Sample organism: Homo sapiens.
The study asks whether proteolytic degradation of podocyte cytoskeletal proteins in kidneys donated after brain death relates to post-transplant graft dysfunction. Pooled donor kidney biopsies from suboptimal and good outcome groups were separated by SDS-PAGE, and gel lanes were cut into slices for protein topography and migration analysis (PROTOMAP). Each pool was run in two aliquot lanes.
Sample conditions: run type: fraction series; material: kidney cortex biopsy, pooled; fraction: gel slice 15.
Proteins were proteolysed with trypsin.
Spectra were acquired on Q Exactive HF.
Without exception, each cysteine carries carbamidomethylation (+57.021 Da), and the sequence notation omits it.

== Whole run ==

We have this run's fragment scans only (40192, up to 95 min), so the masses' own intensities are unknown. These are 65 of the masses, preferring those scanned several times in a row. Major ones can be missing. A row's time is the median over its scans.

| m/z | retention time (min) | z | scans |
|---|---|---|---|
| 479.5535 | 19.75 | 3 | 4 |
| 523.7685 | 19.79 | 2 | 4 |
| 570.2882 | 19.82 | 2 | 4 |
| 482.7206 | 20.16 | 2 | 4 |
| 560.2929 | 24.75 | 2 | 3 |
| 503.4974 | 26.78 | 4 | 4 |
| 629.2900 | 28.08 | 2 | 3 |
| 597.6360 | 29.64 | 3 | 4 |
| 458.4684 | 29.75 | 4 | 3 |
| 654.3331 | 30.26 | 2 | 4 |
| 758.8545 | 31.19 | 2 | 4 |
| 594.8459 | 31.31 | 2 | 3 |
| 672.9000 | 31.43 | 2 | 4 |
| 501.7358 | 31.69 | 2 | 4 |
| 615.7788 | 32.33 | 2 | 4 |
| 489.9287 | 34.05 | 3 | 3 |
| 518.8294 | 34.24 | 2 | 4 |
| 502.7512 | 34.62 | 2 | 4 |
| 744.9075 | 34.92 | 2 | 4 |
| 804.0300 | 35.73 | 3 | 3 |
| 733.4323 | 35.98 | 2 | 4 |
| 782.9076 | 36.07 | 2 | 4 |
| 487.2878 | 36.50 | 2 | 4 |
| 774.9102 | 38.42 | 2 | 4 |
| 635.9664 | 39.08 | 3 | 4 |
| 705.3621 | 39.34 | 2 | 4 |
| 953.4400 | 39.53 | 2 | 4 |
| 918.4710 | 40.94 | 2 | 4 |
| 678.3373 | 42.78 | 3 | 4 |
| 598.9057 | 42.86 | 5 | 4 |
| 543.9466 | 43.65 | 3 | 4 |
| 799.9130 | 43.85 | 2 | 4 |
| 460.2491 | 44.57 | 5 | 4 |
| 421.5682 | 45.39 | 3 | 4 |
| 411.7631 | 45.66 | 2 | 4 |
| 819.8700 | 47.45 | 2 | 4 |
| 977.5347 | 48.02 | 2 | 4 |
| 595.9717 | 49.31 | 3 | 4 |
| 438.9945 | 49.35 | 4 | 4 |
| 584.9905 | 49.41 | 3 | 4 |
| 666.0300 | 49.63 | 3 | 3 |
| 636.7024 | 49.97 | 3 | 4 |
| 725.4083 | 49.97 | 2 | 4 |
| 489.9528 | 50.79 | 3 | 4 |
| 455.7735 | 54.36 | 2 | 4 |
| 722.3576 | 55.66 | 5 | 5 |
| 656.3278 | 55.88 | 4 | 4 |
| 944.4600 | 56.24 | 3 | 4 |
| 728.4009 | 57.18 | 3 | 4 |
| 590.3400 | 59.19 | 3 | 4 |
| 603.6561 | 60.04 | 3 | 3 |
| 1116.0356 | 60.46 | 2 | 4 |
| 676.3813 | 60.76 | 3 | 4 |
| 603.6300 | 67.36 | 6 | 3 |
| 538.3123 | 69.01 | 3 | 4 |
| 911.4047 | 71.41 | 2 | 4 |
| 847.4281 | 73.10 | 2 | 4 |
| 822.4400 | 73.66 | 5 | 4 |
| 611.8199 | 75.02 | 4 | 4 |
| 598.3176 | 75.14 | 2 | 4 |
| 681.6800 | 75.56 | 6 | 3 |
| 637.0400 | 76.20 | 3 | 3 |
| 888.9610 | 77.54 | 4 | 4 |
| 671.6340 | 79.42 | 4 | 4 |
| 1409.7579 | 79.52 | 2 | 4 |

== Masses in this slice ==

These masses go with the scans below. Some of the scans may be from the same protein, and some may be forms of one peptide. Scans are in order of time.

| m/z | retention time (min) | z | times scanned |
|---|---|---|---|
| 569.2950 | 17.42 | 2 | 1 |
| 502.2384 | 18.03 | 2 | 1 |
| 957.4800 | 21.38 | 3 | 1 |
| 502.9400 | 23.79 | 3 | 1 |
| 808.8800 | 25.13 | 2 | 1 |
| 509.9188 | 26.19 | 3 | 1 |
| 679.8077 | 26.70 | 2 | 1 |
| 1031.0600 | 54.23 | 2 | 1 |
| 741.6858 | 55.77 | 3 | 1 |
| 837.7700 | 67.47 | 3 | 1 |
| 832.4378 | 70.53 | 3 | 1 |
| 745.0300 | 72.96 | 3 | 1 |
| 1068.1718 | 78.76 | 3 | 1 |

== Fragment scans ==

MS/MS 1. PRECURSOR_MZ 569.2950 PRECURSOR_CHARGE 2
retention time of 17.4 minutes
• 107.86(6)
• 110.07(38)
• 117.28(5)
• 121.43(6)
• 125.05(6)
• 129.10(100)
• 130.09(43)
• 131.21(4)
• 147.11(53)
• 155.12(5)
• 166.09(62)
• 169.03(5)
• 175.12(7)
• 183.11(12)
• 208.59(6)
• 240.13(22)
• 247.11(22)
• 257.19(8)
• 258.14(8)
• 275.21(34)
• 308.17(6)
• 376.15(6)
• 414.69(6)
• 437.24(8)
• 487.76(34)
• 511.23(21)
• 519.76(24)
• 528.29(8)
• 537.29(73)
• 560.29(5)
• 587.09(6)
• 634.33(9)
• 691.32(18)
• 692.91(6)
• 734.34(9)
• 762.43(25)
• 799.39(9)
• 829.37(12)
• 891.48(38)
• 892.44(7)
Fragment annotation: 147.11: y1 +K | 275.21: y2 +K | 634.33: y5 +ETE | 762.43: y6 +K | 891.48: y7 +E | 519.76: y8^2 +M[Oxidation] | 247.11: b2 +VM[Oxidation] | 376.15: b3 +E | 734.34: b6 +KET | 129.10: y1-18 | 130.09: y1-17 | 437.24: y7-18^2 | 487.76: y8-64^2 | 183.11: b2-64 | 799.39: b7-64 | 537.29: precursor-64^2 | 560.29: precursor-18^2
Likeliest peptide: VM[Oxidation]EKETEKK
P(correct): 0.99
From: Erlin-2 (ERLIN2, O94905)

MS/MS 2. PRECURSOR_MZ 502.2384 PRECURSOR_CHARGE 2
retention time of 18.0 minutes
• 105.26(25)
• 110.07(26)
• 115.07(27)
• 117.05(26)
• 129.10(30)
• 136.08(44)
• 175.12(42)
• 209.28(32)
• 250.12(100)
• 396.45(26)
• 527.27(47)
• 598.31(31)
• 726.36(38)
Fragment annotation: 175.12: y1 +R | 527.27: y4 +HQS | 598.31: y5 +A | 726.36: y6 +Q | 250.12: a2 | 110.07: imm. H | 136.08: imm. Y
Likeliest peptide: NYQAHQSR
P(correct): 0.99
From: WD repeat and FYVE domain-containing protein 2 (WDFY2, Q96P53)

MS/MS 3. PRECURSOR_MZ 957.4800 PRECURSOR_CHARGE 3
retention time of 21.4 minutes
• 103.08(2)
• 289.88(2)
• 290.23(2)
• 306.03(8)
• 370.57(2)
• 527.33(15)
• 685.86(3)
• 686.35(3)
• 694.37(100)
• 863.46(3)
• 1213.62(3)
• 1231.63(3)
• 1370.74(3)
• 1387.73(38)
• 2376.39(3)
Fragment annotation: nothing assigned
Likeliest peptide: no confident match

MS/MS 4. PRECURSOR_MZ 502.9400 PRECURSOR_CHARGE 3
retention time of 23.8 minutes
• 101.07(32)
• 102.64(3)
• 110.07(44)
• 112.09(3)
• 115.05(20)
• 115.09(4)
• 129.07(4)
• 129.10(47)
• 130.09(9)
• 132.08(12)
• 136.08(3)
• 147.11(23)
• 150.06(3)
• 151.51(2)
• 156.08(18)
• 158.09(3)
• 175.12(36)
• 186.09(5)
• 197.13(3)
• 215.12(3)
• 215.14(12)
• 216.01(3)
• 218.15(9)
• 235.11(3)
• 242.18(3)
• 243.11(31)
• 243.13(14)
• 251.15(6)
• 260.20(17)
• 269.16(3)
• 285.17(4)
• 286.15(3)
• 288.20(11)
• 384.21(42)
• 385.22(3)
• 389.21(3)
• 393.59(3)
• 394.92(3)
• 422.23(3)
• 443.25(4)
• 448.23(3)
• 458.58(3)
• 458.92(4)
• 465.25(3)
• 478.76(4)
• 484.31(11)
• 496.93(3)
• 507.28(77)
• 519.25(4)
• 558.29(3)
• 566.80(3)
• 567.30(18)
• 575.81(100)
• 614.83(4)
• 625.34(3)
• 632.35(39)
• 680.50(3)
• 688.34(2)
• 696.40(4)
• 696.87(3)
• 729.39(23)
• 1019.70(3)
Fragment annotation: 175.12: y1 +R | 519.25: y5 | 729.39: y7 +PL | 443.25: y8^2 +R | 478.76: y9^2 +A | 507.28: y10^2 +G | 575.81: y11^2 +H | 115.05: b2 +GG | 243.11: b3 +Q | 389.21: b8^2 | 158.09: y1-17 | 286.15: y2-18 | 566.80: y11-18^2 | 567.30: y11-17^2 | 215.12: a3 | 496.93: precursor-17^3 | 129.07: int. GA | 186.09: int. GQ | 251.15: int. LH | 285.17: int. GAR | 101.07: imm. Q | 110.07: imm. H | 112.09: imm. R-17
Likeliest peptide: GGQLHGARPLGTGER with an M+1 precursor
P(correct): 0.99
From: 2-oxoglutarate and iron-dependent oxygenase domain-containing protein 2 (OGFOD2, Q6N063)

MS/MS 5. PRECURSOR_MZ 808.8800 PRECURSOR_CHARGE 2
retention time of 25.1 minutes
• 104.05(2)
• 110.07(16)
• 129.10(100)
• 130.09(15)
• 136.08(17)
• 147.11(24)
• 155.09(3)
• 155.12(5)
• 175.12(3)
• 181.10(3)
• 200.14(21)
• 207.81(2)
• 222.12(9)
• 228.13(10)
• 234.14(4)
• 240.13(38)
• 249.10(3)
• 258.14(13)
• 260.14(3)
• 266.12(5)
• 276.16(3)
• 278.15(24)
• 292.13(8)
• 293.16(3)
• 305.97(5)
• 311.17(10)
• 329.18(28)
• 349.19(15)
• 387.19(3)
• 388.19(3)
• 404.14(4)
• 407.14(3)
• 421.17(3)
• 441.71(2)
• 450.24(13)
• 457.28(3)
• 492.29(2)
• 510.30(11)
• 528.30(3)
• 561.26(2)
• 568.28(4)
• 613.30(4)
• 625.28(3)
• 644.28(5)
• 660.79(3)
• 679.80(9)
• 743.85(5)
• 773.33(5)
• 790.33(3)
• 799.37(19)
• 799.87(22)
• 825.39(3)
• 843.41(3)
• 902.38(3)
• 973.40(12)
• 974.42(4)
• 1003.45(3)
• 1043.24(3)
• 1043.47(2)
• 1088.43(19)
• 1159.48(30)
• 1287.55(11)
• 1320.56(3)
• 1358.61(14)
Fragment annotation: 147.11: y1 +K | 278.15: y2 +M | 349.19: y3 +A | 450.24: y4 +T | 613.30: y5 +Y | 773.33: y6 +C | 902.38: y7 +E | 973.40: y8 +A | 1088.43: y9 +D | 1159.48: y10 +A | 1287.55: y11 +K | 644.28: y11^2 | 1358.61: y12 +A | 679.80: y12^2 | 743.85: y13^2 +K | 258.14: b2 +EK | 329.18: b3 +A | 457.28: b4 +K | 528.30: b5 +A | 843.41: b8 +DAE | 1003.45: b9 +C | 129.10: y1-18 | 130.09: y1-17 | 260.14: y2-18 | 240.13: b2-18 | 311.17: b3-18 | 510.30: b5-18 | 825.39: b8-18 | 625.28: b11-18^2 | 660.79: b12-18^2 | 799.37: precursor-18^2 | 799.87: precursor-17^2 | 200.14: int. KA | 104.05: imm. M | 136.08: imm. Y
Likeliest peptide: EKAKADAECYTAMK with an M+1 precursor
P(correct): 0.99
From: Erlin-2 (ERLIN2, O94905)

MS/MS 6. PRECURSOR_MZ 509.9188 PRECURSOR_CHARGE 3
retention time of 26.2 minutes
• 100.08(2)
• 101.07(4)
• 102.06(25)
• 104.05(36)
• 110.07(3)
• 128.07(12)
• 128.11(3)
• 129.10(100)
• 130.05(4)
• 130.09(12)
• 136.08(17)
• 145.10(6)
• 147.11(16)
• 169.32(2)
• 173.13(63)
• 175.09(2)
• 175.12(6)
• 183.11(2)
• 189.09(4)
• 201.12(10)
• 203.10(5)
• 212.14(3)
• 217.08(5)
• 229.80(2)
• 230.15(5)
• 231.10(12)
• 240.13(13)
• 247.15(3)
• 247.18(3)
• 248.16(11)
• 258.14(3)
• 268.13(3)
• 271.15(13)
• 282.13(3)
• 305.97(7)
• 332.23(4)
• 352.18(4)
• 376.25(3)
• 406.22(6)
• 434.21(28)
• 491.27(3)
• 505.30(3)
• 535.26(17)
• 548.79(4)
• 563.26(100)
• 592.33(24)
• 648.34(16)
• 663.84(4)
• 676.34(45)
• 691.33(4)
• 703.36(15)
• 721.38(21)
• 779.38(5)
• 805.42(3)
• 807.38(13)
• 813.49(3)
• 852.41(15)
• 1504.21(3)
Fragment annotation: 147.11: y1 +K | 248.16: y2 +T | 376.25: y3 +K | 505.30: y4 +E | 592.33: y5 +S | 721.38: y6 +E | 852.41: y7 +M | 271.15: b2 +RN | 434.21: b3 +Y | 563.26: b4 +E | 282.13: b4^2 | 676.34: b5 +L | 807.38: b6 +M | 691.33: b11^2 | 129.10: y1-18 | 130.09: y1-17 | 230.15: y2-18 | 703.36: y6-18 | 352.18: y6-18^2 | 406.22: a3 | 535.26: a4 | 648.34: a5 | 779.38: a6 | 189.09: int. ES-28 | 217.08: int. ES | 240.13: int. EK-18 | 258.14: int. EK | 102.06: imm. E | 104.05: imm. M | 136.08: imm. Y
Likeliest peptide: RNYELMESEKTK
P(correct): 0.99
From: Erlin-2 (ERLIN2, O94905)

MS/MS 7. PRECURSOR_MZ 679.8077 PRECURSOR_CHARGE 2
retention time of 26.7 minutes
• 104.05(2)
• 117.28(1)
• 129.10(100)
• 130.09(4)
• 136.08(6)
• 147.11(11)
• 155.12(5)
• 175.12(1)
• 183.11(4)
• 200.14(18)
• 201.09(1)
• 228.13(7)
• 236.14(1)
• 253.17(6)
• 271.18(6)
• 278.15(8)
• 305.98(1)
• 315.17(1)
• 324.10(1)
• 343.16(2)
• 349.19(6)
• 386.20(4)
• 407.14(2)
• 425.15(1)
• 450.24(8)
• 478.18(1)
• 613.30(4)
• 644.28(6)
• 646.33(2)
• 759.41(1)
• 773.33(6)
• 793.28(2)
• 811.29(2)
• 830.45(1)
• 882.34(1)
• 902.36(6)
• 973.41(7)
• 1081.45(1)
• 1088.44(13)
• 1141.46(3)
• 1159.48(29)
Fragment annotation: 147.11: y1 +K | 278.15: y2 +M | 349.19: y3 +A | 450.24: y4 +T | 613.30: y5 +Y | 773.33: y6 +C | 973.41: y8 +AE | 1088.44: y9 +D | 1159.48: y10 +A | 644.28: y11^2 +K | 200.14: b2 +AK | 271.18: b3 +A | 386.20: b4 +D | 1081.45: b10 | 129.10: y1-18 | 130.09: y1-17 | 1141.46: y10-18 | 183.11: b2-17 | 253.17: b3-18 | 201.09: int. AE | 315.17: int. KAD | 324.10: int. CY | 104.05: imm. M | 136.08: imm. Y
Likeliest peptide: AKADAECYTAMK
P(correct): 0.99
From: Erlin-2 (ERLIN2, O94905)

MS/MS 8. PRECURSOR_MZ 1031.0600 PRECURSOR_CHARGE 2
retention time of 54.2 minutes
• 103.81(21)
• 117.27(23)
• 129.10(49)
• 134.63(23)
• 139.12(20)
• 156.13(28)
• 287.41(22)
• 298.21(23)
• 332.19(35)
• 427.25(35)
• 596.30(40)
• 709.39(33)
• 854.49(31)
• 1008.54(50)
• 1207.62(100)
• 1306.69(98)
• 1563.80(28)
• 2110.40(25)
Fragment annotation: 332.19: y3 +GQK | 596.30: y5 +TY | 709.39: y6 +I | 1008.54: y9 +VAE | 1207.62: y11 +AQ | 1306.69: y12 +V | 298.21: b3 +ALI | 427.25: b4 +E | 854.49: b8 | 129.10: y1-18
Likeliest peptide: ALIEAEKVAQVAEITYGQK
P(correct): 0.90
From: Erlin-2 (ERLIN2, O94905)

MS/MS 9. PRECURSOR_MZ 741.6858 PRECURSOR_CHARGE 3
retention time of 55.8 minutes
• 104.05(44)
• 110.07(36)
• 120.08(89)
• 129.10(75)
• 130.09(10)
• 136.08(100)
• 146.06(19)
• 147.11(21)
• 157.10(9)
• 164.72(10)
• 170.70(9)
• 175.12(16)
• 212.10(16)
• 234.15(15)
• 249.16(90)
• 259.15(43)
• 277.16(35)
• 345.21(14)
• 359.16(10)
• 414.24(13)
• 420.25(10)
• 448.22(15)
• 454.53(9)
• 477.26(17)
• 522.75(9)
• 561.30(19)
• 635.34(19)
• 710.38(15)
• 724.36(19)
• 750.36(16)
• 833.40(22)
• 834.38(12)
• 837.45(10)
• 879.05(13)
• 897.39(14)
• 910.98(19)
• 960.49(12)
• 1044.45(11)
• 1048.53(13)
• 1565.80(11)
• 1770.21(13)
Fragment annotation: 147.11: y1 +K | 234.15: y2 +S | 420.25: y4 +SV | 477.26: y5 +G | 635.34: y7 +SA | 750.36: y8 +D | 897.39: y9 +M[Oxidation] | 1044.45: y10 +F | 277.16: b2 +IY | 724.36: b6 | 837.45: b7 +I | 1048.53: b9 +PN | 129.10: y1-18 | 130.09: y1-17 | 833.40: y9-64 | 259.15: b2-18 | 249.16: a2 | 212.10: int. PN | 414.24: int. GKDI | 448.22: int. FGKD | 104.05: imm. M | 120.08: imm. F | 136.08: imm. Y
Likeliest peptide: IYFGKDIPNMFM[Oxidation]DSAGSVSK
P(correct): 0.99
From: Erlin-2 (ERLIN2, O94905)

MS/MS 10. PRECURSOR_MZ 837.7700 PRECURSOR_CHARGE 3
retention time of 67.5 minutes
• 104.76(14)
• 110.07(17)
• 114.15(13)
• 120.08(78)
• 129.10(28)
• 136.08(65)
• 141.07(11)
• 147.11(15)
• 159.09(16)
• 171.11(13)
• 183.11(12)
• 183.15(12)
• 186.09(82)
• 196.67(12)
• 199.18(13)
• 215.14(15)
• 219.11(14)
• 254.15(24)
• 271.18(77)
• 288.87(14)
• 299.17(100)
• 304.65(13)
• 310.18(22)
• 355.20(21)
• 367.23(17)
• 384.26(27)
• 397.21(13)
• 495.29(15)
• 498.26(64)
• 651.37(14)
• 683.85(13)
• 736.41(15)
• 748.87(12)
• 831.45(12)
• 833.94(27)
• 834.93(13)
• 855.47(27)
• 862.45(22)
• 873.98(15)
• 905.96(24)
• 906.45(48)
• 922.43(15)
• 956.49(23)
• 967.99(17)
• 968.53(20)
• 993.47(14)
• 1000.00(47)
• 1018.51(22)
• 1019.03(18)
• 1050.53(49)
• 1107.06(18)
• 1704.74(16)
Fragment annotation: 147.11: y1 +K | 310.18: y2 +Y | 397.21: y3 +S | 498.26: y4 +T | 855.47: y7 +PFI | 833.94: y14^2 | 862.45: y15^2 +G | 905.96: y16^2 +S | 956.49: y17^2 +T | 1000.00: y18^2 +S | 1050.53: y19^2 +T | 1107.06: y20^2 +L | 186.09: b3 +GGA | 299.17: b4 +L | 129.10: y1-18 | 495.29: b6-18 | 271.18: a4 | 215.14: int. LT | 110.07: imm. H | 120.08: imm. F | 136.08: imm. Y
Likeliest peptide: GGALLTSTSGPGFHLM[Oxidation]LPFITSYK
P(correct): 0.99
From: Erlin-2 (ERLIN2, O94905)

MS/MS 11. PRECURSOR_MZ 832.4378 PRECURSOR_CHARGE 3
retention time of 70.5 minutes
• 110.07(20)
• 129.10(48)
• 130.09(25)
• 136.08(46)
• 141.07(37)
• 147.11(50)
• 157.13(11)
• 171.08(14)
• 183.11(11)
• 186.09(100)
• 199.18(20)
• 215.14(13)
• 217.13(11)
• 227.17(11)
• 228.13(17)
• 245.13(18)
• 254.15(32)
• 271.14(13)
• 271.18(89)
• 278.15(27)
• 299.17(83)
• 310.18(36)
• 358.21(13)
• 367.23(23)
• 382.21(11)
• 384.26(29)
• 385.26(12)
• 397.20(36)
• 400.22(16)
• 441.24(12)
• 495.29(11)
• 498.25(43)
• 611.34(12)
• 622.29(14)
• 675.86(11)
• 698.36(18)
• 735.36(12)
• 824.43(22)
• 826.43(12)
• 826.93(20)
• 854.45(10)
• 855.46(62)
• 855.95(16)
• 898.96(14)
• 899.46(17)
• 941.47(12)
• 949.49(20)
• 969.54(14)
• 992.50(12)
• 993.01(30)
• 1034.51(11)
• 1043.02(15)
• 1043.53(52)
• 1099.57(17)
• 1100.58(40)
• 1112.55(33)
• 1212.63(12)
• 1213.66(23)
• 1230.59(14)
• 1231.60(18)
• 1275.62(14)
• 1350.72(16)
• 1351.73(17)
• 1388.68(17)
Relative to scan 10, this peptide measures about 16.00 Da lighter. Recurring here: scan 10's b3, b4, y1, y2, y3, y4 and y7. Shifted by that mass, divided by the ion's charge: that scan's y15^2 to 854.45.
Fragment annotation: 147.11: y1 +K | 310.18: y2 +Y | 397.20: y3 +S | 498.25: y4 +T | 611.34: y5 +I | 855.46: y7 +PF | 854.45: y15^2 | 186.09: b3 +GGA | 299.17: b4 +L | 129.10: y1-18 | 130.09: y1-17 | 495.29: b6-18 | 271.18: a4 | 826.43: precursor-18^3 | 358.21: int. LPF | 110.07: imm. H | 136.08: imm. Y
Likeliest peptide: GGALLTSTSGPGFHLMLPFITSYK
P(correct): 0.90
From: Erlin-2 (ERLIN2, O94905)

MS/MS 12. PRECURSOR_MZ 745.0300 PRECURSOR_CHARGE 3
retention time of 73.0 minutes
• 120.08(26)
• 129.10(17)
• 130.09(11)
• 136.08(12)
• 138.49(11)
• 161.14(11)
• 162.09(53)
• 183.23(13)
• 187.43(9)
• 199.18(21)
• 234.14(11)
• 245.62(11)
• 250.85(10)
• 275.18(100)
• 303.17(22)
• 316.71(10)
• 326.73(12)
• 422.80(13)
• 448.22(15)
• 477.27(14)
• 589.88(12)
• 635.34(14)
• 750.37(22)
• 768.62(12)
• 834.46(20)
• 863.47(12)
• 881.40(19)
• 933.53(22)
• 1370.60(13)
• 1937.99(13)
Fragment annotation: 234.14: y2 +SK | 477.27: y5 +GSV | 635.34: y7 +SA | 881.40: y9 +MD | 1370.60: y13 | 303.17: b2 +[Delta:H(2)C(2)]-IY | 750.37: b6 | 863.47: b7 +I | 129.10: y1-18 | 130.09: y1-17 | 275.18: a2 | 448.22: int. FGKD | 120.08: imm. F | 136.08: imm. Y
Likeliest peptide: [Delta:H(2)C(2)]-IYFGKDIPNMFMDSAGSVSK
P(correct): 0.40
From: Erlin-2 (ERLIN2, O94905), if the peptide is right

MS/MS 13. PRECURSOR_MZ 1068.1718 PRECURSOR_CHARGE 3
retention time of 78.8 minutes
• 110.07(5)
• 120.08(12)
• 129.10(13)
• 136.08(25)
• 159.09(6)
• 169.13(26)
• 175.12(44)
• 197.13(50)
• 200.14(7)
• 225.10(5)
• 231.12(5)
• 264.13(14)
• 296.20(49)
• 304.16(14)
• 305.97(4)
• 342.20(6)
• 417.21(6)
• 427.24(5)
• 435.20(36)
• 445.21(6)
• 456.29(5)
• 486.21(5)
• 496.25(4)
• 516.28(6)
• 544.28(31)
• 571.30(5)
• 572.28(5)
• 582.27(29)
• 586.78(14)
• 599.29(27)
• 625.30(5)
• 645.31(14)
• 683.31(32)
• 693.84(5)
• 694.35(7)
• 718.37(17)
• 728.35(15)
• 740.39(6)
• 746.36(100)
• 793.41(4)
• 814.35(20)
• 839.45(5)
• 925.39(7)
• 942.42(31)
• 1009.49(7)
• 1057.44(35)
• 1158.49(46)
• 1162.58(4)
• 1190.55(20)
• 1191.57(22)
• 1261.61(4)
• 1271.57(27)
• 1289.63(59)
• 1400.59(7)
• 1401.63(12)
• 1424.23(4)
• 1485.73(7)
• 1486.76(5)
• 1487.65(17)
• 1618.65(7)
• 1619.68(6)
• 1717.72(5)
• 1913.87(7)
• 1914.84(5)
Fragment annotation: 175.12: y1 +R | 304.16: y2 +E | 435.20: y3 +M | 582.27: y4 +F | 683.31: y5 +T | 814.35: y6 +M | 942.42: y7 +Q | 1057.44: y8 +D | 1158.49: y9 +T | 1271.57: y10 +L | 1400.59: y11 +E | 1487.65: y12 +S | 1913.87: y16 | 225.10: b2 +HS | 486.21: b5 +GGF | 599.29: b6 +I | 746.36: b7 +F | 1190.55: b11 | 1289.63: b12 +V | 645.31: b12^2 | 693.84: b13^2 +P | 1485.73: b14 +V | 925.39: y7-17 | 728.35: b7-18 | 1009.49: b10-18 | 586.78: b11-18^2 | 571.30: a6 | 718.37: a7 | 169.13: int. VP-28 | 197.13: int. VP | 231.12: int. VM | 296.20: int. VPV | 445.21: int. PPSY | 544.28: int. PPSYV | 110.07: imm. H | 120.08: imm. F | 136.08: imm. Y | 694.35: b13^2 isotope | 1191.57: b11 isotope
Likeliest peptide: HSGGFIFPPSYVPVVMSELTDQMTFMER
P(correct): 0.99
From: UDP-glucuronosyltransferase 2B7 (UGT2B7, P16662)

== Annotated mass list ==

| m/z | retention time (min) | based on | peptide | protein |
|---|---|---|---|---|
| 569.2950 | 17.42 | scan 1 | VM[Oxidation]EKETEKK | ERLIN2 |
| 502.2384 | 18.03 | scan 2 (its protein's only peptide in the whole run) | NYQAHQSR | WDFY2 (rests on one peptide) |
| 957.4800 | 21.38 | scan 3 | unlabelled | - |
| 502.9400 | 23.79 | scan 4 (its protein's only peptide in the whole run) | GGQLHGARPLGTGER with an M+1 precursor | OGFOD2 (rests on one peptide) |
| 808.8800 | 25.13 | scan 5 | EKAKADAECYTAMK with an M+1 precursor | ERLIN2 |
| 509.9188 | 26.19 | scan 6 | RNYELMESEKTK | ERLIN2 |
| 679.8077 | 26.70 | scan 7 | AKADAECYTAMK | ERLIN2 |
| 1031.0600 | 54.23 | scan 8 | ALIEAEKVAQVAEITYGQK | ERLIN2 |
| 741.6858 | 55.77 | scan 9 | IYFGKDIPNMFM[Oxidation]DSAGSVSK | ERLIN2 |
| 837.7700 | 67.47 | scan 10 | GGALLTSTSGPGFHLM[Oxidation]LPFITSYK | ERLIN2 |
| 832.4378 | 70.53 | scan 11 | GGALLTSTSGPGFHLMLPFITSYK | ERLIN2 |
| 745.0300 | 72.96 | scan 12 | [Delta:H(2)C(2)]-IYFGKDIPNMFMDSAGSVSK (only a guess) | ERLIN2, if the peptide is right |
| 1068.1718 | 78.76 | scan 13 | HSGGFIFPPSYVPVVMSELTDQMTFMER | UGT2B7 |

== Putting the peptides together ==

- Scans 1, 5, 6, 7, 8, 9, 10 and 11: 7 peptides of Erlin-2 (ERLIN2, O94905). These scans cover residues 37-60, 181-192, 214-241, 254-267 and 295-314 of its 339 residues. Scan 12 may belong here too.